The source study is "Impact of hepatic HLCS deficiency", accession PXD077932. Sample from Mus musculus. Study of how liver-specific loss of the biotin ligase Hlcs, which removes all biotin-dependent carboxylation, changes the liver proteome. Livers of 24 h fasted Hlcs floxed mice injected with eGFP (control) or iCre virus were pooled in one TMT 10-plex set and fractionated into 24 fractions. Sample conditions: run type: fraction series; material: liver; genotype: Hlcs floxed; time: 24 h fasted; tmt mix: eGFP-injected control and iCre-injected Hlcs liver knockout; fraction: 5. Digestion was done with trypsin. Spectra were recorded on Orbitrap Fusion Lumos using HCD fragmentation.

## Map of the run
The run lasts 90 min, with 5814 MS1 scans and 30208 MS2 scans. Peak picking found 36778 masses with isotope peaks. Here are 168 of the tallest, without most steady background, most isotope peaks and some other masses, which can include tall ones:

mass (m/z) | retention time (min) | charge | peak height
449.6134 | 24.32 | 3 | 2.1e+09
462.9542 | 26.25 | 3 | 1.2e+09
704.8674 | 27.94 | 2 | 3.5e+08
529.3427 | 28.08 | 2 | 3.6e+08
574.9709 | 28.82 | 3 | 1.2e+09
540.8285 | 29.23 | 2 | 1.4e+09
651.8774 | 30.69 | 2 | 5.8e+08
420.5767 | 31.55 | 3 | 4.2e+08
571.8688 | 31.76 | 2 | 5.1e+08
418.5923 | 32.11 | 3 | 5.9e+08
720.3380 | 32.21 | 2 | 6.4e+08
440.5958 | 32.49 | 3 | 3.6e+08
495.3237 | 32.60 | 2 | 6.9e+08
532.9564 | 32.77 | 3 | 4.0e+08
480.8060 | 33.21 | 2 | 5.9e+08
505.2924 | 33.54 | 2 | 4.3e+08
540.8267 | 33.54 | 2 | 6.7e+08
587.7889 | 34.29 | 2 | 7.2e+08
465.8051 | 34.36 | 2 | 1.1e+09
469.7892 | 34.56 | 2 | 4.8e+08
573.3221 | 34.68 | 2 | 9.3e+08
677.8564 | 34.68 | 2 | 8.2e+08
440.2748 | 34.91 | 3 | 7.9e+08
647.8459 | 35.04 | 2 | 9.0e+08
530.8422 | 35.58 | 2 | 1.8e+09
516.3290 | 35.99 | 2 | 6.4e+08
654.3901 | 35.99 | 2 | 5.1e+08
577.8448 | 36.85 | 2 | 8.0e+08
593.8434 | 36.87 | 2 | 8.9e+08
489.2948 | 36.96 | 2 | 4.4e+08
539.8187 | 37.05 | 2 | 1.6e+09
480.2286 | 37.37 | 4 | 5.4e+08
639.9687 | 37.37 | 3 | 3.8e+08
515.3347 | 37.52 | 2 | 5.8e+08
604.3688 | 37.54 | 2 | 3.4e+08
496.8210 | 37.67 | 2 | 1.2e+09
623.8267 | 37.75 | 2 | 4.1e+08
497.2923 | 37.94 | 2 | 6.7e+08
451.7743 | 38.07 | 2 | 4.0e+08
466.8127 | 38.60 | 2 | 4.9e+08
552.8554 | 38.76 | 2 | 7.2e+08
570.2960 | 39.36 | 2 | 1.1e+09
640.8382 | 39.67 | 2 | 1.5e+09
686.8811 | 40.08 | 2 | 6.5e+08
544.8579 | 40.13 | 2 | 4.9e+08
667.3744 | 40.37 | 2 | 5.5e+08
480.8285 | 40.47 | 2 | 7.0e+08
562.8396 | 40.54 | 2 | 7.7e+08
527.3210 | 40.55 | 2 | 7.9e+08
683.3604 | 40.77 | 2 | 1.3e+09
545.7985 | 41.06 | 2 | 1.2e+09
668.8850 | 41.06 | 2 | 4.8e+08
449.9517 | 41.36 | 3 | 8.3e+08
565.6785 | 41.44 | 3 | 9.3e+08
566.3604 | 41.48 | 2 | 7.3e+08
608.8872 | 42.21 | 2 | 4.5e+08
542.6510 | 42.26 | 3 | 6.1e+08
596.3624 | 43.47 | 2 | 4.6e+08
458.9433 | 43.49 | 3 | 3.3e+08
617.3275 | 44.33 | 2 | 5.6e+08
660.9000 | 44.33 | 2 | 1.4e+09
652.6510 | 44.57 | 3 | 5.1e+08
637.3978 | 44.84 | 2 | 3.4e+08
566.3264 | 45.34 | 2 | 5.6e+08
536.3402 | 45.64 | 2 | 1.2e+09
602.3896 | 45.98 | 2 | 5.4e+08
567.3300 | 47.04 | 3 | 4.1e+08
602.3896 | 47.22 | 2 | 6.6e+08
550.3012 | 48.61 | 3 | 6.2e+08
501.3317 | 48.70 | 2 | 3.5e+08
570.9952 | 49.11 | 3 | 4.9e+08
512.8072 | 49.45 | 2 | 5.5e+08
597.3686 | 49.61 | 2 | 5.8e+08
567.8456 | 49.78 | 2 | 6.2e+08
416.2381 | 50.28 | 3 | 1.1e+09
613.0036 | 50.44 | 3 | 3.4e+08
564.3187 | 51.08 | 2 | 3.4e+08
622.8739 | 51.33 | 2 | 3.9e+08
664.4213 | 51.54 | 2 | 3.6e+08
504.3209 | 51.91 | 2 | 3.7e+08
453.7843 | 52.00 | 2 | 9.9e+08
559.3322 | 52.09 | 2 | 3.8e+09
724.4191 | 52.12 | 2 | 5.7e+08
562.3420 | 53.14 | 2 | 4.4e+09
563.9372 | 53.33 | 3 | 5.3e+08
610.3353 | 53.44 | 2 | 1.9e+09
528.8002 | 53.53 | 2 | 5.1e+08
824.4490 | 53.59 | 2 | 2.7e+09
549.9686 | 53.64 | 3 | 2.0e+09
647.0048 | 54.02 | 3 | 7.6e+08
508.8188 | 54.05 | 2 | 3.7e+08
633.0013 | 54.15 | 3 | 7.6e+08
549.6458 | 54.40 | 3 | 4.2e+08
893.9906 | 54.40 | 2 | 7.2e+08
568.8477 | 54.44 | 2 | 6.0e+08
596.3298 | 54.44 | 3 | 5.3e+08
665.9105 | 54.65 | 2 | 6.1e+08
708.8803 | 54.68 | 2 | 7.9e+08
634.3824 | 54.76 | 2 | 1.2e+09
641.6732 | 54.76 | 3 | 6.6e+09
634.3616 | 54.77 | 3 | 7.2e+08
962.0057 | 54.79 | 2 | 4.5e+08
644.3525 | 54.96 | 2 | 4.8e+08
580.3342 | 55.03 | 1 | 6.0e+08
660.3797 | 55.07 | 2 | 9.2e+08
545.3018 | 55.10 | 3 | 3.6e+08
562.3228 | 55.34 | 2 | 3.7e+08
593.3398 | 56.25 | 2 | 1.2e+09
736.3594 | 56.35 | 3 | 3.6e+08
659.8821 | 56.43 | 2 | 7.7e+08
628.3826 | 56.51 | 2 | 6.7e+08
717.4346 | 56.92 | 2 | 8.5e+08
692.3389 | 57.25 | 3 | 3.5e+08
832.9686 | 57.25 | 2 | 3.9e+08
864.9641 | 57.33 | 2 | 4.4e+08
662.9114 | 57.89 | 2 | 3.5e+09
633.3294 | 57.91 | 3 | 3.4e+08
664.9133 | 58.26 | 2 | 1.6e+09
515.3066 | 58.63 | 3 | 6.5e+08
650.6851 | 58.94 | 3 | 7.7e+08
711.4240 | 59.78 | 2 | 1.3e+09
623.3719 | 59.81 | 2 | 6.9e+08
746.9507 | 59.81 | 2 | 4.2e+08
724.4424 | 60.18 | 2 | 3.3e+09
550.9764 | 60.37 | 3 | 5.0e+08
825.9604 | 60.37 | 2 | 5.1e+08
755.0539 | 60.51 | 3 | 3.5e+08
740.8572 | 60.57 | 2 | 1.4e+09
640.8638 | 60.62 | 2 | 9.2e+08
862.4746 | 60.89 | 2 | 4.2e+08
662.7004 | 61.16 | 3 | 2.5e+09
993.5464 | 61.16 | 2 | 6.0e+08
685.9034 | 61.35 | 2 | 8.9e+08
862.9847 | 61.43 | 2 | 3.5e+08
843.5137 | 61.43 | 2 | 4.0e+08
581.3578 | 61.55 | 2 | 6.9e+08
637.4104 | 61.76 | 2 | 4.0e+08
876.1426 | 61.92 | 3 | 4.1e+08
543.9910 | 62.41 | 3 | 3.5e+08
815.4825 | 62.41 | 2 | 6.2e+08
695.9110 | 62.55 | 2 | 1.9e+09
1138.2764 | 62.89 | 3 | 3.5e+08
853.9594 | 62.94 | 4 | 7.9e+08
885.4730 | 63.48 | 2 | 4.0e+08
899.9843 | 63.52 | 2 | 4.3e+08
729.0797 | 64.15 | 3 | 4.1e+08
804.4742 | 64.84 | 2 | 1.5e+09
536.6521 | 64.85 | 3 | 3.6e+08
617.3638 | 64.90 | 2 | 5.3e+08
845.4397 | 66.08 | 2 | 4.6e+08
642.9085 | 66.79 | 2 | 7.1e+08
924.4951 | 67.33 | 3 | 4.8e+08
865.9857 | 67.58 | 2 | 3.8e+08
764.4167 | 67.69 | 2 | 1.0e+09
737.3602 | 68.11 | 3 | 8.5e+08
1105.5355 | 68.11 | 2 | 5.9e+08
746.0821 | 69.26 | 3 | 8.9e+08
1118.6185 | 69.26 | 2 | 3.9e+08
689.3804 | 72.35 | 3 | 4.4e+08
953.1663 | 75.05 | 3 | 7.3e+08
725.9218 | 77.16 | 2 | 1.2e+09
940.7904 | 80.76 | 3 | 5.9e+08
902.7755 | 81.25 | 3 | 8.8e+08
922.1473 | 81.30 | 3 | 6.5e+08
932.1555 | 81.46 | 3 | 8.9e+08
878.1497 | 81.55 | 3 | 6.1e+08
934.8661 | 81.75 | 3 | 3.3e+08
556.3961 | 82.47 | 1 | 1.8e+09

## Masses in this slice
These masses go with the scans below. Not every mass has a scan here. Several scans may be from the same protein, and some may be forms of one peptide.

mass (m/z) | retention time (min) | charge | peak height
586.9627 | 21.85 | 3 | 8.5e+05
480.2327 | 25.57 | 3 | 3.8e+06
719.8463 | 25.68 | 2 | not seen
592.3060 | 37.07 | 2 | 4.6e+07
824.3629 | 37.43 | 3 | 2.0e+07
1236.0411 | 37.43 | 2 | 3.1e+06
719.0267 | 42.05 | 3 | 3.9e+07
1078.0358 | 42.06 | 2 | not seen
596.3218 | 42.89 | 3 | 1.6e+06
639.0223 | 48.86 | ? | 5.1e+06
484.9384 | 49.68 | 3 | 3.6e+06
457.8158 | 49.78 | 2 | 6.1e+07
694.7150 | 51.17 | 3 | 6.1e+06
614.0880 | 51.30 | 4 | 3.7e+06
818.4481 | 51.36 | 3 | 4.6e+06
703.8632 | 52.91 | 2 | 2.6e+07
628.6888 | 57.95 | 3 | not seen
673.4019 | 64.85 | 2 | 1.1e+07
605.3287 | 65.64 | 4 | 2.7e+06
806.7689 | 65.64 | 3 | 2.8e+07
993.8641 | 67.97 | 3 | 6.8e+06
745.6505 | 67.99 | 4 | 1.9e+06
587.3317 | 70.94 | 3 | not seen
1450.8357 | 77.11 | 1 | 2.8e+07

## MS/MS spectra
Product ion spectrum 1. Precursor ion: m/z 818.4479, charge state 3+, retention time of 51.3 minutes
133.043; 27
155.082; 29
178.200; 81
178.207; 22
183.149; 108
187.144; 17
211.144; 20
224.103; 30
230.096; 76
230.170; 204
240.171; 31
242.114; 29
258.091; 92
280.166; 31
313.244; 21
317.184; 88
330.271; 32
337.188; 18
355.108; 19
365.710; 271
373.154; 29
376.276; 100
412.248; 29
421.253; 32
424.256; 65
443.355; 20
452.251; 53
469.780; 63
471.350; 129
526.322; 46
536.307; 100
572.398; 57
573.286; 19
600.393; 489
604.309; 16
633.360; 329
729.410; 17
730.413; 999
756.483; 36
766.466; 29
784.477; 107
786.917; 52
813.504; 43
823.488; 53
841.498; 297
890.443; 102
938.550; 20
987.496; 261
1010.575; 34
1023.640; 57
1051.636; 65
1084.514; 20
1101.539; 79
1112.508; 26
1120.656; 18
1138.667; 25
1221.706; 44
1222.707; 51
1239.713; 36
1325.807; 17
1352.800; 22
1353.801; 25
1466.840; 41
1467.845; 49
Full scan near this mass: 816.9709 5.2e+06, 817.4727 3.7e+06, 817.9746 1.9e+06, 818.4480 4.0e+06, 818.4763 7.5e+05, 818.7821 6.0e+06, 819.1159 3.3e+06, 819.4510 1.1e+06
Rank 1: K(+229.16)LEPSGPISTINPC(+57.02)PPC(+57.02)K(+229.16) - 95%
From: Immunoglobulin heavy constant gamma 2B (Ighg2b, P01867)
Peak assignments: 133.043 = C(cam) immonium, 155.082 = int(GP), 183.149 = int(PI-CO), 211.144 = int(PI), 224.103 = int(PSG-H2O), 230.096 = int(PC(+57.02)-CO), 230.170 = cleaved tag, 242.114 = int(PSG), 258.091 = int(PC(+57.02)), 317.184 = y3^2, 330.271 = a1, 365.710 = y4^2, 376.276 = y1, 412.248 = b6-H2O^2, 421.253 = b6^2, 443.355 = a2, 452.251 = int(PSGPI), 469.780 = b7^2, 471.350 = b2, 526.322 = b8^2, 536.307 = y2, 572.398 = a3, 600.393 = b3, 633.360 = y3, 730.413 = y4, 756.483 = a5, 766.466 = b5-H2O, 784.477 = b5, 813.504 = a6, 823.488 = b6-H2O, 841.498 = b6, 890.443 = y5, 938.550 = b7, 987.496 = y6, 1023.640 = a8, 1051.636 = b8, 1084.514 = y7-NH3, 1101.539 = y7, 1120.656 = b9-H2O, 1138.667 = b9, 1221.706 = b10-H2O, 1222.707 = b10-H2O isotope, 1239.713 = b10, 1352.800 = b11, 1353.801 = b11 isotope, 1466.840 = b12, 1467.845 = b12 isotope

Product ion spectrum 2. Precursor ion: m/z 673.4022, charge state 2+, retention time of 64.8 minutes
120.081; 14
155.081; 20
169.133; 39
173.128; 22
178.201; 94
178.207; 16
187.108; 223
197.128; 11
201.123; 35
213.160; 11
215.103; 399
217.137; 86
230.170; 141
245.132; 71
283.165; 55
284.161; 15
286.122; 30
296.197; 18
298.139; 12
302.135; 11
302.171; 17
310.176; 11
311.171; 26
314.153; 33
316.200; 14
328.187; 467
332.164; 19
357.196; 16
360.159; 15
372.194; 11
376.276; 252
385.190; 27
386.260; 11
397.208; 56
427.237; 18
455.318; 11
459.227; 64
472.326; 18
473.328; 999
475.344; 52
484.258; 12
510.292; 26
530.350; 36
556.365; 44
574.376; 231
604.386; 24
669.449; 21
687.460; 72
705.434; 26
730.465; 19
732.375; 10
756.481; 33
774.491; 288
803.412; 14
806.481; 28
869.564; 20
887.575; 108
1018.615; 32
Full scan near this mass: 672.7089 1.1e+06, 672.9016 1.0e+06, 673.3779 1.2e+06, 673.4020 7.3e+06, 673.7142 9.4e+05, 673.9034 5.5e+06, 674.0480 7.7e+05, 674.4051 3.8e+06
Rank 1: DVLMISLTPK(+229.16) - 99%
From: Immunoglobulin heavy constant gamma 2B (Ighg2b, P01867)
Peak assignments: 173.128 = int(IS-CO), 187.108 = a2, 201.123 = int(IS), 213.160 = int(VL), 215.103 = b2, 217.137 = int(LM-CO), 230.170 = cleaved tag, 245.132 = int(LM), 284.161 = int(SLT-H2O), 302.171 = int(SLT), 310.176 = b3-H2O, 314.153 = int(MIS-H2O), 328.187 = b3, 332.164 = int(MIS), 376.276 = y1, 455.318 = y2-H2O, 459.227 = b4, 473.328 = y2, 556.365 = y3-H2O, 574.376 = y3, 669.449 = y4-H2O, 687.460 = y4, 756.481 = y5-H2O, 774.491 = y5, 869.564 = y6-H2O, 887.575 = y6, 1018.615 = y7

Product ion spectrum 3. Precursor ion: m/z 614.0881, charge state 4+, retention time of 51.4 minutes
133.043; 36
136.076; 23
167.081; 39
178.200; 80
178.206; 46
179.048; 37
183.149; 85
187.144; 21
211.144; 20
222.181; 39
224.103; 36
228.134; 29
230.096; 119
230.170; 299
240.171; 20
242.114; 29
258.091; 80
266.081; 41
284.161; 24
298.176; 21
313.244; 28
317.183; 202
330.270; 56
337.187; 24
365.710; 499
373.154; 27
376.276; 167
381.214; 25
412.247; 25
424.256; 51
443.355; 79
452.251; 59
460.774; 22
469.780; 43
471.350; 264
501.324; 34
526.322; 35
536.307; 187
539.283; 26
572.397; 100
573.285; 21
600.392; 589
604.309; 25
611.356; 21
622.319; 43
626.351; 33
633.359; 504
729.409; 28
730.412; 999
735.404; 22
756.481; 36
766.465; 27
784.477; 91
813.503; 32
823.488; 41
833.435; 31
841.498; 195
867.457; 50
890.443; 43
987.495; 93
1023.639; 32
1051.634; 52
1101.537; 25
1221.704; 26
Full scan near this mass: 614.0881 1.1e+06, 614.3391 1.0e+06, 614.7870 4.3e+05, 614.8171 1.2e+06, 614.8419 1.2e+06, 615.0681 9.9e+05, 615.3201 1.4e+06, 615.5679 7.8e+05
Same neutral mass as scan 1, in a different charge state and at about the same time. Recurring here: scan 1's y2, y3, y3^2, y4, y4^2, y5, y6 and y7.
Rank 1: K(+229.16)LEPSGPISTINPC(+57.02)PPC(+57.02)K(+229.16) - 90%; else (+229.16)-KLEPSGPISTINPC(+57.02)PPC(+57.02)K(+229.16) - 5%
Localization is not certain.
From: Immunoglobulin heavy constant gamma 2B (Ighg2b, P01867)
Peak assignments (first sequence): 133.043 = C(cam) immonium, 183.149 = int(PI-CO), 211.144 = int(PI), 224.103 = int(PSG-H2O), 228.134 = int(IN), 230.096 = int(PC(+57.02)-CO), 230.170 = cleaved tag, 242.114 = int(PSG), 258.091 = int(PC(+57.02)), 298.176 = int(PIS), 317.183 = y3^2, 330.270 = a1, 365.710 = y4^2, 376.276 = y1, 412.247 = b6-H2O^2, 443.355 = a2, 452.251 = int(PSGPI), 460.774 = b7-H2O^2, 469.780 = b7^2, 471.350 = b2, 526.322 = b8^2, 536.307 = y2, 539.283 = int(PSGPIS), 572.397 = a3, 600.392 = b3, 611.356 = b10-H2O^2, 626.351 = int(PISTIN), 633.359 = y3, 730.412 = y4, 756.481 = a5, 766.465 = b5-H2O, 784.477 = b5, 813.503 = a6, 823.488 = b6-H2O, 841.498 = b6, 890.443 = y5, 987.495 = y6, 1023.639 = a8, 1051.634 = b8, 1101.537 = y7, 1221.704 = b10-H2O

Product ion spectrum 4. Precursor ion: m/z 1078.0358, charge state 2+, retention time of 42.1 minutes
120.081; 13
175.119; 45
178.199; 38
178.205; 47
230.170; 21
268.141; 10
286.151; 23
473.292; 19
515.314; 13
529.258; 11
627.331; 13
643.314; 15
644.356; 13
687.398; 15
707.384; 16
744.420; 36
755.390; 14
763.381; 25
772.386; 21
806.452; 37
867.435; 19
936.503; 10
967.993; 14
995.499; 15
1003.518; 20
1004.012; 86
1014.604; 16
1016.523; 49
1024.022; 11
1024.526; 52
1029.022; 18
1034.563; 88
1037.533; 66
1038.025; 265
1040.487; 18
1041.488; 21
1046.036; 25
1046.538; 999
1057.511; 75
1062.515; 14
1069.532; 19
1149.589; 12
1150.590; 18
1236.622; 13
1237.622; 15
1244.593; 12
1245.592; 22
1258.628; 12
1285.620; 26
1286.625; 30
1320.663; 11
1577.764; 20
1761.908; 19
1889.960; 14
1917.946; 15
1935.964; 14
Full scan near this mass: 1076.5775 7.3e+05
Rank 1: (+229.16)-EREQM(+15.99)SDVEVGTFVQR - 90%
From: Enoyl-CoA hydratase domain-containing protein 2, mitochondrial (Echdc2, Q3TLP5)
Peak assignments: 120.081 = F immonium, 175.119 = y1, 230.170 = cleaved tag, 286.151 = y2-NH3, 515.314 = b2, 627.331 = b3-NH3, 644.356 = b3, 707.384 = y6, 755.390 = b4-NH3, 806.452 = y7, 1034.563 = y9, 1046.036 = prec-CH4SO^2, 1057.511 = b7-CH4SO, 1069.532 = prec-NH3^2, 1149.589 = y10, 1236.622 = y11, 1237.622 = y11 isotope, 1285.620 = b9-CH4SO, 1286.625 = b9-CH4SO isotope

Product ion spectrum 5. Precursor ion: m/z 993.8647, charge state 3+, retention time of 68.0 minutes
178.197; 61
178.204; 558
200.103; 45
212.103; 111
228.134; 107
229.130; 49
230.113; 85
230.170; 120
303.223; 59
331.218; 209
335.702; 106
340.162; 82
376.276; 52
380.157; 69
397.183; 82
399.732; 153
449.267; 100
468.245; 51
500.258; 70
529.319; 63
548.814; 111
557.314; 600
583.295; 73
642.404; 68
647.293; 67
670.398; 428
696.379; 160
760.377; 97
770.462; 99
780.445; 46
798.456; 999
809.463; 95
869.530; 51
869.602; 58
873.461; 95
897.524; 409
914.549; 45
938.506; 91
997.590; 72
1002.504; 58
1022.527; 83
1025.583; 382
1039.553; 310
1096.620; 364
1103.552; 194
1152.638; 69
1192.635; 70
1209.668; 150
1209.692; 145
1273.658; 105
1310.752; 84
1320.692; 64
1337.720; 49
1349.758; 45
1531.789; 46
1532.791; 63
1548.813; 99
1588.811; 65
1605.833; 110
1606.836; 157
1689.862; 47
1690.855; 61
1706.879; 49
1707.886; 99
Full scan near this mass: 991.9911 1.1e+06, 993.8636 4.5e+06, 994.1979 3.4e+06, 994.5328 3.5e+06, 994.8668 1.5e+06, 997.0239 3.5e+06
Rank 1: (+229.16)-TPEIQVQALTGPNQGITEILM(+15.99)NRPN - 99%
From: Enoyl-CoA hydratase domain-containing protein 2, mitochondrial (Echdc2, Q3TLP5)
Peak assignments: 200.103 = int(QA), 212.103 = y2-H2O, 228.134 = int(QV), 230.113 = y2, 230.170 = cleaved tag, 303.223 = a1, 331.218 = b1, 340.162 = int(PNQ), 397.183 = int(GPNQ), 468.245 = int(PEIQ), 500.258 = y4, 529.319 = a3, 557.314 = b3, 583.295 = y5-CH4SO, 642.404 = a4, 647.293 = y5, 670.398 = b4, 696.379 = y6-CH4SO, 760.377 = y6, 770.462 = a5, 780.445 = b5-H2O, 798.456 = b5, 809.463 = y7-CH4SO, 869.530 = a6, 873.461 = y7, 897.524 = b6, 938.506 = y8-CH4SO, 997.590 = a7, 1002.504 = y8, 1025.583 = b7, 1039.553 = y9-CH4SO, 1096.620 = b8, 1103.552 = y9, 1152.638 = y10-CH4SO, 1273.658 = y11, 1310.752 = b10, 1337.720 = y12-CH4SO, 1349.758 = b11-H2O, 1548.813 = y14-CH4SO, 1605.833 = y15-CH4SO, 1606.836 = y15-CH4SO isotope, 1706.879 = y16-CH4SO, 1707.886 = y16-CH4SO isotope

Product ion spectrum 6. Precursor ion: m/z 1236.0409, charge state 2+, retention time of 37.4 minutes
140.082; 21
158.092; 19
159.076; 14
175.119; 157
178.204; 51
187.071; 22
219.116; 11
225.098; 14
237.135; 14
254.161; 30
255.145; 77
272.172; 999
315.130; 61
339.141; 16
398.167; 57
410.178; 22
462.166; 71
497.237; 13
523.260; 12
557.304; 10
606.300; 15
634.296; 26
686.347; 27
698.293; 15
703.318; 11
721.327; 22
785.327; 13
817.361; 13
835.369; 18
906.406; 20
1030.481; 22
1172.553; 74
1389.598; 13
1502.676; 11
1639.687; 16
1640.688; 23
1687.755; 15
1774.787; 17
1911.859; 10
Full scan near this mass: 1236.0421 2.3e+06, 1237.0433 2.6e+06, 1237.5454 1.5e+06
Rank 1: DAQM(+15.99)VHSNALNEDTQDELGDPR - 90%
From: Alpha-2-macroglobulin receptor-associated protein (Lrpap1, P55302)
Peak assignments: 158.092 = y1-NH3, 159.076 = a2, 175.119 = y1, 187.071 = b2, 225.098 = int(HS), 237.135 = int(VH), 254.161 = y2-H2O, 255.145 = y2-NH3, 272.172 = y2, 315.130 = b3, 339.141 = int(HSN), 398.167 = b4-CH4SO, 410.178 = int(HSNA), 462.166 = b4, 497.237 = b5-CH4SO, 557.304 = y5, 634.296 = b6-CH4SO, 686.347 = y6, 698.293 = b6, 721.327 = b7-CH4SO, 785.327 = b7, 835.369 = y15-NH3^2, 906.406 = b9-CH4SO, 1030.481 = y9

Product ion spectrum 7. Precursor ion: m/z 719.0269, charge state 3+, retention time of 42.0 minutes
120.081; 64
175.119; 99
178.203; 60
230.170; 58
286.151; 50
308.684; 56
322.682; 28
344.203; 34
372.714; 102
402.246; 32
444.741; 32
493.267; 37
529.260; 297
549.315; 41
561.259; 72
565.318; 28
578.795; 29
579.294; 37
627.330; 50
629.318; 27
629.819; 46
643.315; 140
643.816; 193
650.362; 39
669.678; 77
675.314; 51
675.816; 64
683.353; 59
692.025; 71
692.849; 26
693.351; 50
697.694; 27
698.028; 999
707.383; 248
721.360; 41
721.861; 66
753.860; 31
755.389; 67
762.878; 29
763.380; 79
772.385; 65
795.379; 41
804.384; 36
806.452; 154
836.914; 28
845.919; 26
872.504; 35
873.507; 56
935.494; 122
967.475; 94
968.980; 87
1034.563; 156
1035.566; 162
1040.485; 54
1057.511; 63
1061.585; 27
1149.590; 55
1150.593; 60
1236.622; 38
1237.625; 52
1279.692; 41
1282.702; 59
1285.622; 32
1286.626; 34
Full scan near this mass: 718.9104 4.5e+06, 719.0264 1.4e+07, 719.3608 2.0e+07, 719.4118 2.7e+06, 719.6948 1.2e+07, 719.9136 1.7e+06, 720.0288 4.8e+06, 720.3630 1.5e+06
The same neutral mass as scan 4, at another charge and at about the same time. Recurring here: that scan's y1, y6, y7, y9, y10 and y11.
Rank 1: (+229.16)-EREQM(+15.99)SDVEVGTFVQR - 99%
From: Enoyl-CoA hydratase domain-containing protein 2, mitochondrial (Echdc2, Q3TLP5)
Peak assignments: 120.081 = F immonium, 175.119 = y1, 230.170 = cleaved tag, 286.151 = y2-NH3, 322.682 = b3^2, 402.246 = y3, 549.315 = y4, 561.259 = b7^2, 627.330 = b3-NH3, 650.362 = y5, 675.314 = b9^2, 675.816 = b9^2 isotope, 697.694 = prec-CH4SO^3, 707.383 = y6, 755.389 = b4-NH3, 806.452 = y7, 935.494 = y8, 1034.563 = y9, 1035.566 = y9 isotope, 1057.511 = b7-CH4SO, 1149.590 = y10, 1150.593 = y10 isotope, 1236.622 = y11, 1237.625 = y11 isotope, 1285.622 = b9-CH4SO, 1286.626 = b9-CH4SO isotope

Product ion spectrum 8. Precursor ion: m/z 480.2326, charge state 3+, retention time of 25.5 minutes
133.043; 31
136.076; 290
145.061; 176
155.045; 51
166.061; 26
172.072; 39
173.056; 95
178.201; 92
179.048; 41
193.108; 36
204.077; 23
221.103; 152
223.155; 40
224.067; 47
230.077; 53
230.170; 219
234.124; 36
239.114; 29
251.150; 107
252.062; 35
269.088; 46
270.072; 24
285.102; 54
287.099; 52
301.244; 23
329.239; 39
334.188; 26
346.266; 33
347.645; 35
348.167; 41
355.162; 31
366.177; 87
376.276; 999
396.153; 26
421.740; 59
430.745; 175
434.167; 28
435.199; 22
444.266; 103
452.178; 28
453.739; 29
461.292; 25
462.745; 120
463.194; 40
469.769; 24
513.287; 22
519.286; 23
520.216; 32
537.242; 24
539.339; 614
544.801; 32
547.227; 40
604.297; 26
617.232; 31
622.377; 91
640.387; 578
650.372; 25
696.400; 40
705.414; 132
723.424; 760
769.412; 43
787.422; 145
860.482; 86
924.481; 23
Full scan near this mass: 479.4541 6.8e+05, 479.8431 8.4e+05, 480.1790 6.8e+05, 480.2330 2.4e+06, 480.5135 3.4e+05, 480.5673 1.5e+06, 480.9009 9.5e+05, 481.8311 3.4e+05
Rank 1: DGNDLHM(+15.99)TYK(+229.16) - 99%
From: DnaJ homolog subfamily A member 2 (Dnaja2, Q9QYJ0)
Peak assignments: 136.076 = Y immonium, 145.061 = a2, 155.045 = b2-H2O, 172.072 = int(GN), 173.056 = b2, 223.155 = int(LH-CO), 230.077 = int(ND), 230.170 = cleaved tag, 251.150 = int(LH), 269.088 = b3-H2O, 270.072 = b3-NH3, 285.102 = int(HM(+15.99)), 287.099 = b3, 366.177 = int(DLH), 376.276 = y1, 430.745 = y5-CH4SO^2, 453.739 = y5-H2O^2, 462.745 = y5^2, 519.286 = y6^2, 539.339 = y2, 622.377 = y3-H2O, 640.387 = y3, 723.424 = y4-CH4SO, 769.412 = y4-H2O, 787.422 = y4, 860.482 = y5-CH4SO, 924.481 = y5

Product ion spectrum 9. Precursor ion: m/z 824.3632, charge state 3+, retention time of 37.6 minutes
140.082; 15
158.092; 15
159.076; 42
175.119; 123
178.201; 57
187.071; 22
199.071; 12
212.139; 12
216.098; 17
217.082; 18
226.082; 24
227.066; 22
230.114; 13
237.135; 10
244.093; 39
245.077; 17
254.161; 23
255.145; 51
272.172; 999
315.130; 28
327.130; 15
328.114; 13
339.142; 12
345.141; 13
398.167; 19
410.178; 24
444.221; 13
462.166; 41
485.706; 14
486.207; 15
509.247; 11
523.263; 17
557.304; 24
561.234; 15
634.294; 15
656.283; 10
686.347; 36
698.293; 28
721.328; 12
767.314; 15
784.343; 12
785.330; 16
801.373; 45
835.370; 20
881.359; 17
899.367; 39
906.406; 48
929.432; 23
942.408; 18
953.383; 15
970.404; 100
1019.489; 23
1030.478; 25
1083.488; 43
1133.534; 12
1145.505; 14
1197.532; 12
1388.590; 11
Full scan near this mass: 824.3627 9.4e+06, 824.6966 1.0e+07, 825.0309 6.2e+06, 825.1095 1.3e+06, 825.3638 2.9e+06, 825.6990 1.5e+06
Same neutral mass as scan 6, at another charge and at about the same time. Recurring here: scan 6's b4, b6, b7, y1, y2, y5, y6 and y9.
Rank 1: DAQM(+15.99)VHSNALNEDTQDELGDPR - 99%
From: Alpha-2-macroglobulin receptor-associated protein (Lrpap1, P55302)
Peak assignments: 158.092 = y1-NH3, 159.076 = a2, 175.119 = y1, 187.071 = b2, 199.071 = int(DT-H2O), 216.098 = int(NE-CO), 217.082 = int(DT), 226.082 = int(NE-H2O), 227.066 = int(ED-H2O), 230.114 = int(TQ), 237.135 = int(VH), 244.093 = int(NE), 245.077 = int(ED), 254.161 = y2-H2O, 255.145 = y2-NH3, 272.172 = y2, 315.130 = b3, 327.130 = int(DTQ-H2O), 339.142 = int(HSN), 345.141 = int(DTQ), 398.167 = b4-CH4SO, 410.178 = int(HSNA), 444.221 = y4, 462.166 = b4, 485.706 = b9^2, 486.207 = b9^2 isotope, 557.304 = y5, 561.234 = b5, 634.294 = b6-CH4SO, 686.347 = y6, 698.293 = b6, 721.328 = b7-CH4SO, 767.314 = b7-H2O, 784.343 = y7-NH3, 785.330 = b7, 801.373 = y7, 835.370 = y15-NH3^2, 881.359 = b8-H2O, 899.367 = b8, 906.406 = b9-CH4SO, 929.432 = y8, 942.408 = a9, 953.383 = b9-NH3, 970.404 = b9, 1019.489 = b10-CH4SO, 1030.478 = y9, 1083.488 = b10, 1133.534 = b11-CH4SO, 1145.505 = y10, 1197.532 = b11, 1388.590 = y12

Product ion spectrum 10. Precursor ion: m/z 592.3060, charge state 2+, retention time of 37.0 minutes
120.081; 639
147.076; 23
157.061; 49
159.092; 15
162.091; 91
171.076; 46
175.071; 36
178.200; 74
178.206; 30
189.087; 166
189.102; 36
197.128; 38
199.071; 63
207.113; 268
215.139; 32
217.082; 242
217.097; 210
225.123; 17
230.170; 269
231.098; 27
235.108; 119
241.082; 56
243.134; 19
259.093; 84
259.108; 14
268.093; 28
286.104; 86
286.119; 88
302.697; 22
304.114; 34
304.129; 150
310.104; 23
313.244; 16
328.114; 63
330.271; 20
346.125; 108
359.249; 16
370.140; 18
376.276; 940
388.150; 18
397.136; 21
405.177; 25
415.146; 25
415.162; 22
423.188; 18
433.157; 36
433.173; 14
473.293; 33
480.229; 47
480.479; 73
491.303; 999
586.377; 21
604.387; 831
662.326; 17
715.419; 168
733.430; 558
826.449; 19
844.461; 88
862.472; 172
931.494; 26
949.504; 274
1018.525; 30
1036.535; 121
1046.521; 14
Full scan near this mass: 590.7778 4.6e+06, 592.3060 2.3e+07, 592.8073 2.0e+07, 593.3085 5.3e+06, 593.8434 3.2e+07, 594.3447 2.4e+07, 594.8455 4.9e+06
Rank 1: FSSEELDK(+229.16) - 99%
From: Alpha-2-macroglobulin receptor-associated protein (Lrpap1, P55302)
Peak assignments: 120.081 = F immonium, 147.076 = int(SS-CO), 157.061 = int(SS-H2O), 175.071 = int(SS), 189.087 = int(SE-CO), 199.071 = int(SE-H2O), 207.113 = a2, 215.139 = int(EL-CO), 217.082 = int(SE), 217.097 = b2-H2O, 225.123 = int(EL-H2O), 230.170 = cleaved tag, 231.098 = int(EE-CO), 235.108 = b2, 241.082 = int(EE-H2O), 243.134 = int(EL), 259.093 = int(EE), 286.104 = int(SSE-H2O), 304.114 = int(SSE), 304.129 = b3-H2O, 328.114 = int(SEE-H2O), 346.125 = int(SEE), 359.249 = y1-NH3, 376.276 = y1, 433.157 = int(SSEE), 433.173 = b4-H2O, 473.293 = y2-H2O, 491.303 = y2, 586.377 = y3-H2O, 604.387 = y3, 715.419 = y4-H2O, 733.430 = y4, 844.461 = y5-H2O, 862.472 = y5, 931.494 = y6-H2O, 949.504 = y6, 1018.525 = y7-H2O, 1036.535 = y7

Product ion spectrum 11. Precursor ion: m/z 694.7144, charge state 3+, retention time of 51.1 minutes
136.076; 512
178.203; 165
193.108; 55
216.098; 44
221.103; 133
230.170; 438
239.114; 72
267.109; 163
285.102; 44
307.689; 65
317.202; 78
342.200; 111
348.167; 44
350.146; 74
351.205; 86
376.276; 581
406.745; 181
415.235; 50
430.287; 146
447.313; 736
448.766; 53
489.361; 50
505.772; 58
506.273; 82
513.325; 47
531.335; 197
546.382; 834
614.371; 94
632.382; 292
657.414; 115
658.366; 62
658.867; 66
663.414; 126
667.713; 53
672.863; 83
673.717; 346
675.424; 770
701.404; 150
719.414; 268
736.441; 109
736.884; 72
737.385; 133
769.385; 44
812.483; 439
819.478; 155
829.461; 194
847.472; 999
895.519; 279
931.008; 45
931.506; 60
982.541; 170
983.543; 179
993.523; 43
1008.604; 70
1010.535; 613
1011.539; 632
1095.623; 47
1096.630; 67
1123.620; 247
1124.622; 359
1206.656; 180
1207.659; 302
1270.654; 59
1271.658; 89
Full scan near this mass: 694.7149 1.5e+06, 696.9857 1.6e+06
Rank 1: (+229.16)-SLTTSQYLM(+15.99)HEVAK(+229.16) - 99%
From: Constitutive coactivator of PPAR-gamma-like protein 1 (FAM120A, Q6A0A9)
Peak assignments: 136.076 = Y immonium, 216.098 = int(SQ), 230.170 = cleaved tag, 239.114 = int(HE-CO), 267.109 = int(HE), 285.102 = int(M(+15.99)H), 317.202 = b1, 376.276 = y1, 406.745 = y5^2, 430.287 = b2, 447.313 = y2, 513.325 = b3-H2O, 531.335 = b3, 546.382 = y3, 614.371 = b4-H2O, 632.382 = b4, 657.414 = y4-H2O, 675.424 = y4, 701.404 = b5-H2O, 719.414 = b5, 812.483 = y5, 819.478 = a6, 829.461 = b6-H2O, 847.472 = b6, 895.519 = y6-CH4SO, 982.541 = a7, 983.543 = a7 isotope, 1008.604 = y7-CH4SO, 1010.535 = b7, 1011.539 = b7 isotope, 1095.623 = a8, 1123.620 = b8, 1206.656 = b9-CH4SO, 1270.654 = b9, 1271.658 = b9 isotope

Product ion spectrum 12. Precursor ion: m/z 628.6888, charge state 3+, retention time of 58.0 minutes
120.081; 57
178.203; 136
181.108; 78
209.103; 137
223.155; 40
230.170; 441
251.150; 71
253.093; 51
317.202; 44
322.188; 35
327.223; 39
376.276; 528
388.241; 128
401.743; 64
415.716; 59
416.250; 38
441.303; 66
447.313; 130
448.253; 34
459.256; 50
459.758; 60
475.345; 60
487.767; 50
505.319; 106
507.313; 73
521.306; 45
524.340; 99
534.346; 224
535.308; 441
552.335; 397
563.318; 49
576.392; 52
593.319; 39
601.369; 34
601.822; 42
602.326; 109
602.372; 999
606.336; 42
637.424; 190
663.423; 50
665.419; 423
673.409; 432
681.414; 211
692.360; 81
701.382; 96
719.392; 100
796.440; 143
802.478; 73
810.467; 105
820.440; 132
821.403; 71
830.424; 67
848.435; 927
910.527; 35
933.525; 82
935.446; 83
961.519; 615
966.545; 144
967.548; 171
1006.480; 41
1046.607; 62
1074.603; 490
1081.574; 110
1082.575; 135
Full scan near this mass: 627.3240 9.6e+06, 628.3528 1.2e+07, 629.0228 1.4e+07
Rank 1: (+229.16)-SAFPSEILHAPEK(+229.16) - 90%
From: Epoxide hydrolase 1 (Ephx1, Q9D379)
Peak assignments: 120.081 = F immonium, 181.108 = int(HA-CO), 209.103 = int(HA), 223.155 = int(LH-CO), 230.170 = cleaved tag, 251.150 = int(LH), 317.202 = b1, 322.188 = int(LHA), 376.276 = y1, 388.241 = b2, 505.319 = y2, 507.313 = a3, 535.308 = b3, 602.372 = y3, 606.336 = b9^2, 673.409 = y4, 701.382 = b5-H2O, 719.392 = b5, 810.467 = y5, 820.440 = a6, 830.424 = b6-H2O, 848.435 = b6, 933.525 = a7, 961.519 = b7, 1046.607 = a8, 1074.603 = b8

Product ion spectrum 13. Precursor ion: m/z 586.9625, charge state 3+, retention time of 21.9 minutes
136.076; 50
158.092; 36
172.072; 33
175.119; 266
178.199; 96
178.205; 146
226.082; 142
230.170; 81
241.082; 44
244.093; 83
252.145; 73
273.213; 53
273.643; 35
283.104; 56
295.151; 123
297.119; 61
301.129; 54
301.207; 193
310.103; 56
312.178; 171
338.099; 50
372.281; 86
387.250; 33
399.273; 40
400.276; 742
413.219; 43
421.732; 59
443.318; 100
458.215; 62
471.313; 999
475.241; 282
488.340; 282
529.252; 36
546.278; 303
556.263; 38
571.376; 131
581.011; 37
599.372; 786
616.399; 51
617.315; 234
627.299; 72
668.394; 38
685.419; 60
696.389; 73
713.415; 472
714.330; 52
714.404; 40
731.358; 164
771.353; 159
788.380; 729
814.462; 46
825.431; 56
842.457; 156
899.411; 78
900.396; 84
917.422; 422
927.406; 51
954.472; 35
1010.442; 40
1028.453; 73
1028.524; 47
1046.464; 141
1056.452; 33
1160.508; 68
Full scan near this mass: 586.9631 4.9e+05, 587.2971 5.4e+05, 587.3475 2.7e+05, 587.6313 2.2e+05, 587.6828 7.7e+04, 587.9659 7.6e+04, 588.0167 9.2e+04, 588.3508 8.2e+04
Rank 1: (+229.16)-AVAQNEEGNAAYHR - 99%
From: Enoyl-CoA hydratase domain-containing protein 2, mitochondrial (Echdc2, Q3TLP5)
Peak assignments: 136.076 = Y immonium, 158.092 = y1-NH3, 172.072 = int(GN), 175.119 = y1, 226.082 = int(NE-H2O), 230.170 = cleaved tag, 244.093 = int(NE), 273.213 = a1, 273.643 = y4^2, 295.151 = y2-NH3, 301.129 = int(YH), 301.207 = b1, 312.178 = y2, 372.281 = a2, 400.276 = b2, 443.318 = a3, 458.215 = y3-NH3, 471.313 = b3, 475.241 = y3, 529.252 = y4-NH3, 546.278 = y4, 571.376 = a4, 599.372 = b4, 617.315 = y5, 685.419 = a5, 696.389 = b5-NH3, 713.415 = b5, 714.330 = y6-NH3, 731.358 = y6, 771.353 = y7-NH3, 788.380 = y7, 814.462 = a6, 825.431 = b6-NH3, 842.457 = b6, 899.411 = y8-H2O, 900.396 = y8-NH3, 917.422 = y8, 954.472 = b7-NH3, 1028.453 = y9-H2O, 1028.524 = b8, 1046.464 = y9, 1160.508 = y10

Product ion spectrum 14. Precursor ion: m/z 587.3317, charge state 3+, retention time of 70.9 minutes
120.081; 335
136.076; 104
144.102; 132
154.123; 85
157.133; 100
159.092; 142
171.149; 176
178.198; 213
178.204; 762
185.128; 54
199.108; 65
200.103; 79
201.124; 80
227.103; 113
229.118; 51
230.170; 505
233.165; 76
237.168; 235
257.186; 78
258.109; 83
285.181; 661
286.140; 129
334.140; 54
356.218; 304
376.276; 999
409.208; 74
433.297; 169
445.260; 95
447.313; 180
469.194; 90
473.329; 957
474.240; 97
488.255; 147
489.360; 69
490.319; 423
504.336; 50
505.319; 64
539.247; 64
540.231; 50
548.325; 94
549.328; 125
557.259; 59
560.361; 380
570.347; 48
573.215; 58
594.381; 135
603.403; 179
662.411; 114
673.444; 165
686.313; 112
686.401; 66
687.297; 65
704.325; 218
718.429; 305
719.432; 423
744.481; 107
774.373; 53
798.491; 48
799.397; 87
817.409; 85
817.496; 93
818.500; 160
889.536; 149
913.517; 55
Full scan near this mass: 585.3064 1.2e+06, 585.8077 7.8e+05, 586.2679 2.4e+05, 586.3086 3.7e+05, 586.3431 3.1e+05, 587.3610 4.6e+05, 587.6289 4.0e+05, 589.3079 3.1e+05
Rank 1: QELDAFLAQALSPK(+229.16) - 99%
From: Constitutive coactivator of PPAR-gamma-like protein 1 (FAM120A, Q6A0A9)
Peak assignments: 120.081 = F immonium, 230.170 = cleaved tag, 237.168 = y2^2, 258.109 = b2, 334.140 = int(DAF), 376.276 = y1, 469.194 = b4-NH3, 473.329 = y2, 539.247 = b5-H2O, 540.231 = b5-NH3, 557.259 = b5, 560.361 = y3, 673.444 = y4, 686.313 = b6-H2O, 686.401 = y11-H2O^2, 687.297 = b6-NH3, 704.325 = b6, 744.481 = y5, 799.397 = b7-H2O, 817.409 = b7

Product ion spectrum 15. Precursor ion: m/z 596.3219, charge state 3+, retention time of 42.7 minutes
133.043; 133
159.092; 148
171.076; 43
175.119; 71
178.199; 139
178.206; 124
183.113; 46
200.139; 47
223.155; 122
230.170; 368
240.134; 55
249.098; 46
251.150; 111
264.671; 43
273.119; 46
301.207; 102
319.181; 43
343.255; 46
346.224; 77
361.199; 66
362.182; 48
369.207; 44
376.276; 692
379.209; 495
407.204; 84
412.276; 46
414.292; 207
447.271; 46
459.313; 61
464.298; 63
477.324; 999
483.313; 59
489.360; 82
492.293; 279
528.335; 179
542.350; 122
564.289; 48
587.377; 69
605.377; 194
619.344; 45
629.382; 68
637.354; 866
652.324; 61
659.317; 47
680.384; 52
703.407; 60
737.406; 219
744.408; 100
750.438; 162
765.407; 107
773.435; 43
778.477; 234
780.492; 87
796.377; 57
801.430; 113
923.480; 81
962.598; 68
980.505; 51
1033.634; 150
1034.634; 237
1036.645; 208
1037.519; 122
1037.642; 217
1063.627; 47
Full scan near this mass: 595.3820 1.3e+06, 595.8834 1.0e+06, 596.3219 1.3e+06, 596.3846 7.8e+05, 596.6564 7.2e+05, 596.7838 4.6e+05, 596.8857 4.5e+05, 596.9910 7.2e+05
Rank 1: IQHILC(+57.02)TGNLC(+57.02)TK(+229.16) - 99%
From: Vacuolar protein sorting-associated protein 29 (Vps29, Q9QZ88)
Peak assignments: 133.043 = C(cam) immonium, 223.155 = int(HI-CO), 230.170 = cleaved tag, 251.150 = int(HI), 273.119 = int(TGN), 319.181 = y3^2, 361.199 = b3-H2O, 362.182 = b3-NH3, 376.276 = y1, 379.209 = b3, 459.313 = y2-H2O, 464.298 = a4, 477.324 = y2, 492.293 = b4, 605.377 = b5, 619.344 = y3-H2O, 637.354 = y3, 750.438 = y4, 765.407 = b6, 923.480 = b8, 1037.519 = b9

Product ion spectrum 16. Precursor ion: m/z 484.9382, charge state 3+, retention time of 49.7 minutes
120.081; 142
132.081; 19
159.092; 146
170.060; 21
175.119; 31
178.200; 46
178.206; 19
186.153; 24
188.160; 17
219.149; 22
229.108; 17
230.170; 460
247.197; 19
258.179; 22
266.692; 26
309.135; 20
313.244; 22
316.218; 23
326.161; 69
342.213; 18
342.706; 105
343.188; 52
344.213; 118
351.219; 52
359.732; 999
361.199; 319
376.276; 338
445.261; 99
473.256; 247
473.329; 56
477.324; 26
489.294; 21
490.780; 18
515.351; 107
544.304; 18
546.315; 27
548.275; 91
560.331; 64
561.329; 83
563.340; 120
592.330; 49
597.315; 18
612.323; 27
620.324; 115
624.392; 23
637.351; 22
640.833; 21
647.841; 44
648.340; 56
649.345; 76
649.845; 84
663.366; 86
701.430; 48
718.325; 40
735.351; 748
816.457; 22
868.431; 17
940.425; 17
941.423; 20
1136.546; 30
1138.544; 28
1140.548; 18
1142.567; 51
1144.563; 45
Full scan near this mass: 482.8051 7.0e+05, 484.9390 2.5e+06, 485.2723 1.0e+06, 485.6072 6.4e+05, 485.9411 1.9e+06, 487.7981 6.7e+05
Rank 1: (+229.16)-NEFDWRK(+229.16) - 99%
From: Epoxide hydrolase 1 (Ephx1, Q9D379)
Peak assignments: 120.081 = F immonium, 159.092 = W immonium, 230.170 = cleaved tag, 258.179 = y2-NH3^2, 266.692 = y2^2, 316.218 = a1, 343.188 = int(WR), 344.213 = b1, 351.219 = y3-NH3^2, 359.732 = y3^2, 376.276 = y1, 445.261 = a2, 473.256 = b2, 490.780 = y5^2, 515.351 = y2-NH3, 592.330 = a3, 620.324 = b3, 701.430 = y3-NH3, 718.325 = b4-NH3, 735.351 = b4, 816.457 = y4-NH3

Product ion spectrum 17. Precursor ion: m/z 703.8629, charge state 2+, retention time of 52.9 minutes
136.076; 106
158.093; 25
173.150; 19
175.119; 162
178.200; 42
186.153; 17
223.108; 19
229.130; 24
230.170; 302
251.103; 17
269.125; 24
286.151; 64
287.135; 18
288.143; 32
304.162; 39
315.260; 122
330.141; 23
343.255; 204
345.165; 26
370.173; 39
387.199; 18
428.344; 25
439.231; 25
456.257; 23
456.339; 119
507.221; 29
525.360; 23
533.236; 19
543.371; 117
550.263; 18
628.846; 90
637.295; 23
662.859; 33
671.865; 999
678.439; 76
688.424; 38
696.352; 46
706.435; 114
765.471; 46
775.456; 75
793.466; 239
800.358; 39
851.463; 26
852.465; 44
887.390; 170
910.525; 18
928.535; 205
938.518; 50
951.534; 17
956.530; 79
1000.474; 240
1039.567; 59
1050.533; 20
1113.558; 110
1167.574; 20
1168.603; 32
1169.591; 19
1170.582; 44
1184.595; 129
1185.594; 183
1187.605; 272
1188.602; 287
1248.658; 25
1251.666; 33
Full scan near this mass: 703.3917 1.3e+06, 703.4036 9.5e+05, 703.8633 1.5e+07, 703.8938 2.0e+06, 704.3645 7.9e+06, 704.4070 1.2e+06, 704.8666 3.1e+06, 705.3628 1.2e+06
Rank 1: (+229.16)-LISYSYM(+15.99)ER - 99%
From: Epoxide hydrolase 1 (Ephx1, Q9D379)
Peak assignments: 136.076 = Y immonium, 158.093 = y1-NH3, 175.119 = y1, 230.170 = cleaved tag, 286.151 = y2-H2O, 287.135 = y2-NH3, 304.162 = y2, 315.260 = a1, 343.255 = b1, 387.199 = y3-CH4SO, 428.344 = a2, 456.339 = b2, 525.360 = b3-H2O, 543.371 = b3, 550.263 = y4-CH4SO, 637.295 = y5-CH4SO, 671.865 = prec-CH4SO^2, 678.439 = a4, 688.424 = b4-H2O, 706.435 = b4, 765.471 = a5, 775.456 = b5-H2O, 793.466 = b5, 800.358 = y6-CH4SO, 887.390 = y7-CH4SO, 928.535 = a6, 938.518 = b6-H2O, 956.530 = b6, 1000.474 = y8-CH4SO, 1039.567 = b7-CH4SO, 1168.603 = b8-CH4SO

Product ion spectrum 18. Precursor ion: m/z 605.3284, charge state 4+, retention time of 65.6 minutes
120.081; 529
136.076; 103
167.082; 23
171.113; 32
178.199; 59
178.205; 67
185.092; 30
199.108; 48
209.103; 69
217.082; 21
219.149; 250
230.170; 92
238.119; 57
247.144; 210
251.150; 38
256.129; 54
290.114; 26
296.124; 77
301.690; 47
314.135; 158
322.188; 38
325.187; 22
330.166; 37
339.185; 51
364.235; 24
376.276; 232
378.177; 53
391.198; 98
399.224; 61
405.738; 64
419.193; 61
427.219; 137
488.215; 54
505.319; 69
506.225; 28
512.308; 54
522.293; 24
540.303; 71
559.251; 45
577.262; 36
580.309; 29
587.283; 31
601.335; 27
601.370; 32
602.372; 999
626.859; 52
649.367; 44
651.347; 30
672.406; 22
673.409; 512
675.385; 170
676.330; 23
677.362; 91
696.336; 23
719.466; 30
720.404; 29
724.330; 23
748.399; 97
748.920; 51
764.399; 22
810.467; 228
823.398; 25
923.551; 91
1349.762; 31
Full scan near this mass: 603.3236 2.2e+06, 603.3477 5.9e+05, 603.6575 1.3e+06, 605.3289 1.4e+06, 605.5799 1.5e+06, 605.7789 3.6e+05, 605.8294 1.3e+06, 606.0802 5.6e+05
Relative to scan 12, the neutral mass is about 534.24 Da heavier. Shared peaks include scan 12's y1, y2, y3, y4 and y5.
Rank 1: VFVPTGYSAFPSEILHAPEK(+229.16) - 99%
From: Epoxide hydrolase 1 (Ephx1, Q9D379)
Peak assignments: 120.081 = F immonium, 136.076 = Y immonium, 167.082 = int(PS-H2O), 171.113 = int(PT-CO), 185.092 = int(PS), 199.108 = int(PT), 209.103 = int(HA), 217.082 = int(SE), 219.149 = a2, 230.170 = cleaved tag, 238.119 = int(PTG-H2O), 247.144 = b2, 251.150 = int(LH), 256.129 = int(PTG), 296.124 = int(PSE-H2O), 301.690 = y3^2, 314.135 = int(PSE), 322.188 = int(LHA), 330.166 = int(SEI), 364.235 = int(ILH), 376.276 = y1, 405.738 = y5^2, 419.193 = int(PTGY), 427.219 = int(PSEI), 505.319 = y2, 506.225 = int(PTGYS), 540.303 = int(PSEIL), 577.262 = int(PTGYSA), 601.335 = b6, 602.372 = y3, 626.859 = y9^2, 673.409 = y4, 675.385 = y10^2, 677.362 = int(PSEILH), 748.920 = y11^2, 764.399 = b7, 810.467 = y5, 923.551 = y6, 1349.762 = y10

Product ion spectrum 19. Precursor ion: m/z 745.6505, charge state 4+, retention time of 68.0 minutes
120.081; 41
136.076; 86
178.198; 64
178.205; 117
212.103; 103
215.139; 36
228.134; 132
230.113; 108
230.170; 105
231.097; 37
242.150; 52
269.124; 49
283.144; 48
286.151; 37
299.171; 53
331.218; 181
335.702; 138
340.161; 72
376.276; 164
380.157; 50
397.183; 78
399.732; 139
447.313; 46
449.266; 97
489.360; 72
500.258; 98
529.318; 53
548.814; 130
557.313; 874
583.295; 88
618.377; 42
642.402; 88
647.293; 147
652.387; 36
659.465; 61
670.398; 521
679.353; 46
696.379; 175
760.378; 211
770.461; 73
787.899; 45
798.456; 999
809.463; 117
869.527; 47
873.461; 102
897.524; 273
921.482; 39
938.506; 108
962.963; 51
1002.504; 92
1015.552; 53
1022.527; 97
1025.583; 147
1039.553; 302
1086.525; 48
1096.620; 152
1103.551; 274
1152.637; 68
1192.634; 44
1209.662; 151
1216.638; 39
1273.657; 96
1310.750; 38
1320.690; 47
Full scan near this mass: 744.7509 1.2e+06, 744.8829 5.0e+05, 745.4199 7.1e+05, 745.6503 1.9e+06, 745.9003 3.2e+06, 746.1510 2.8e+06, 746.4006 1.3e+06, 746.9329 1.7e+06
The same neutral mass as scan 5, at another charge and at about the same time. The peaks in common include that scan's y2, y4, y5, y6, y7, y8, y9 and y11.
Rank 1: (+229.16)-TPEIQVQALTGPNQGITEILM(+15.99)NRPN - 99%
From: Enoyl-CoA hydratase domain-containing protein 2, mitochondrial (Echdc2, Q3TLP5)
Peak assignments: 212.103 = y2-H2O, 215.139 = int(LT), 228.134 = int(QV), 230.113 = y2, 230.170 = cleaved tag, 231.097 = int(TE), 242.150 = int(IQ), 269.124 = int(GPN), 299.171 = int(VQA), 331.218 = b1, 340.161 = int(PNQ), 397.183 = int(GPNQ), 500.258 = y4, 529.318 = a3, 557.313 = b3, 583.295 = y5-CH4SO, 642.402 = a4, 647.293 = y5, 652.387 = b4-H2O, 670.398 = b4, 696.379 = y6-CH4SO, 760.378 = y6, 770.461 = a5, 798.456 = b5, 809.463 = y7-CH4SO, 869.527 = a6, 873.461 = y7, 897.524 = b6, 938.506 = y8-CH4SO, 1002.504 = y8, 1025.583 = b7, 1039.553 = y9-CH4SO, 1086.525 = y9-NH3, 1096.620 = b8, 1103.551 = y9, 1152.637 = y10-CH4SO, 1209.662 = y11-CH4SO, 1216.638 = y10, 1273.657 = y11, 1310.750 = b10

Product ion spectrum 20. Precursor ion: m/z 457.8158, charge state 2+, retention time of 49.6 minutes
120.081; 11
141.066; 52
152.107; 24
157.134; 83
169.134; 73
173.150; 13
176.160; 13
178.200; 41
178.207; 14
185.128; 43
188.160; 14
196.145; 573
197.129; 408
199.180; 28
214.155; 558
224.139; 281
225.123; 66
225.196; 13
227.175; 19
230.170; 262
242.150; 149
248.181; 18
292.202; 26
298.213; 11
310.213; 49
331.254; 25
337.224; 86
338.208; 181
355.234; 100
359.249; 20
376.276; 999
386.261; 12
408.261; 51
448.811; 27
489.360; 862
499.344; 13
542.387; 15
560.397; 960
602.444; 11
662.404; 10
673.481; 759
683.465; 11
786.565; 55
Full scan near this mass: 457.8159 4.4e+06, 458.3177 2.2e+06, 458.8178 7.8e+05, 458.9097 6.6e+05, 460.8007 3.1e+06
Rank 1: GAIILAK(+229.16) - 75%; else GAIIALK(+229.16) - 20%
These differ by one swap of neighbours.
From: Small ribosomal subunit protein uS5 (Rps2, P25444), if the peptide is right
Peak assignments (first sequence): 157.134 = int(AI-CO), 185.128 = int(AI), 199.180 = int(II-CO), 214.155 = a3, 224.139 = b3-H2O, 227.175 = int(II), 230.170 = cleaved tag, 242.150 = b3, 298.213 = int(AII), 337.224 = b4-H2O, 355.234 = b4, 359.249 = y1-NH3, 376.276 = y1, 448.811 = prec-H2O^2, 542.387 = y3-H2O, 560.397 = y3, 673.481 = y4, 786.565 = y5

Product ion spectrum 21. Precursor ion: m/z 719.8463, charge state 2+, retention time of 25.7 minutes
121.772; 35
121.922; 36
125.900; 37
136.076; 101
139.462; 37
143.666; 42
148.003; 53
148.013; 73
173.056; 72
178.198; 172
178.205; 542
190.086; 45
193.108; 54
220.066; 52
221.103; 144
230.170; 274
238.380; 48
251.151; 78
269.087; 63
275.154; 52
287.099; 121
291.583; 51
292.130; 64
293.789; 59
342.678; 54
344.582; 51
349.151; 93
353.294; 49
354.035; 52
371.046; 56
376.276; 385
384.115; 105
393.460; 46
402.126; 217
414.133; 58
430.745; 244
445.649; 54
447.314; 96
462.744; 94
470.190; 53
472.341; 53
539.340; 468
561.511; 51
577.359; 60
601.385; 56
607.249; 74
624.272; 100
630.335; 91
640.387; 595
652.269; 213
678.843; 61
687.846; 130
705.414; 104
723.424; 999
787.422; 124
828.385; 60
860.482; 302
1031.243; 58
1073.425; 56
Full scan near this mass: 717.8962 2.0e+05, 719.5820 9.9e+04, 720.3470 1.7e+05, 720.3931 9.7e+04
Same neutral mass as scan 8, in a different charge state and at about the same time. The peaks in common include that scan's b2, b3, y1, y2, y3, y4 and y5^2.
Rank 1: DGNDLHM(+15.99)TYK(+229.16) - 99%
From: DnaJ homolog subfamily A member 2 (Dnaja2, Q9QYJ0)
Peak assignments: 136.076 = Y immonium, 173.056 = b2, 230.170 = cleaved tag, 269.087 = b3-H2O, 287.099 = b3, 376.276 = y1, 384.115 = b4-H2O, 402.126 = b4, 430.745 = y5-CH4SO^2, 462.744 = y5^2, 539.340 = y2, 624.272 = a6, 640.387 = y3, 652.269 = b6, 687.846 = prec-CH4SO^2, 723.424 = y4-CH4SO, 787.422 = y4, 860.482 = y5-CH4SO

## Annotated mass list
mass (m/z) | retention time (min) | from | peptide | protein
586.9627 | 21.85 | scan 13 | (+229.16)-AVAQNEEGNAAYHR | Echdc2
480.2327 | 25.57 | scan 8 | DGNDLHM(+15.99)TYK(+229.16) | Dnaja2
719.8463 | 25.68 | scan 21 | DGNDLHM(+15.99)TYK(+229.16) | Dnaja2
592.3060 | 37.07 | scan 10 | FSSEELDK(+229.16) | Lrpap1
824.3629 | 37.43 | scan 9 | DAQM(+15.99)VHSNALNEDTQDELGDPR | Lrpap1
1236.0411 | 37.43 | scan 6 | DAQM(+15.99)VHSNALNEDTQDELGDPR | Lrpap1
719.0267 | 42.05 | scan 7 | (+229.16)-EREQM(+15.99)SDVEVGTFVQR | Echdc2
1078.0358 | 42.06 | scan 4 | (+229.16)-EREQM(+15.99)SDVEVGTFVQR | Echdc2
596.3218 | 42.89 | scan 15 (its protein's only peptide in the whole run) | IQHILC(+57.02)TGNLC(+57.02)TK(+229.16) | Vps29 (rests on one peptide)
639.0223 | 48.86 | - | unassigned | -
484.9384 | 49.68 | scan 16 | (+229.16)-NEFDWRK(+229.16) | Ephx1
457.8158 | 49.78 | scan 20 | GAIILAK(+229.16) (uncertain) | Rps2, if the peptide is right
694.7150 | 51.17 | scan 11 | (+229.16)-SLTTSQYLM(+15.99)HEVAK(+229.16) | FAM120A
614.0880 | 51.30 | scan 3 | K(+229.16)LEPSGPISTINPC(+57.02)PPC(+57.02)K(+229.16) (site uncertain) | Ighg2b
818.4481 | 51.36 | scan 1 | K(+229.16)LEPSGPISTINPC(+57.02)PPC(+57.02)K(+229.16) | Ighg2b
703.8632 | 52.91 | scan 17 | (+229.16)-LISYSYM(+15.99)ER | Ephx1
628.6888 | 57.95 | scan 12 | (+229.16)-SAFPSEILHAPEK(+229.16) | Ephx1
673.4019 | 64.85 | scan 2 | DVLMISLTPK(+229.16) | Ighg2b
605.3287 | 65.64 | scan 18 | VFVPTGYSAFPSEILHAPEK(+229.16) | Ephx1
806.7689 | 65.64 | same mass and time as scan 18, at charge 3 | VFVPTGYSAFPSEILHAPEK(+229.16) | Ephx1
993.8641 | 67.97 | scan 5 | (+229.16)-TPEIQVQALTGPNQGITEILM(+15.99)NRPN | Echdc2
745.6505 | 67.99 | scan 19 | (+229.16)-TPEIQVQALTGPNQGITEILM(+15.99)NRPN | Echdc2
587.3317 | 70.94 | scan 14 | QELDAFLAQALSPK(+229.16) | FAM120A
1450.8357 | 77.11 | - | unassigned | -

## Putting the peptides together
- Scans 1, 2 and 3: 2 peptides of Immunoglobulin heavy constant gamma 2B (Ighg2b, P01867). These scans cover residues 95-112 and 137-146 of its 404 residues.
- Scans 4, 5, 7, 13 and 19: 3 peptides of Enoyl-CoA hydratase domain-containing protein 2, mitochondrial (Echdc2, Q3TLP5). These scans cover residues 31-55, 102-117 and 214-227 of its 296 residues.
- Scans 6, 9 and 10: 2 peptides of Alpha-2-macroglobulin receptor-associated protein (Lrpap1, P55302). These scans cover residues 132-153 and 167-174 of its 360 residues.
- Scans 11 and 14: 2 peptides of Constitutive coactivator of PPAR-gamma-like protein 1 (FAM120A, Q6A0A9). These scans cover residues 211-224 and 732-745 of its 1112 residues.
- Scans 12, 16, 17 and 18: 4 peptides of Epoxide hydrolase 1 (Ephx1, Q9D379). These scans cover residues 99-105, 392-411 and 420-428 of its 455 residues.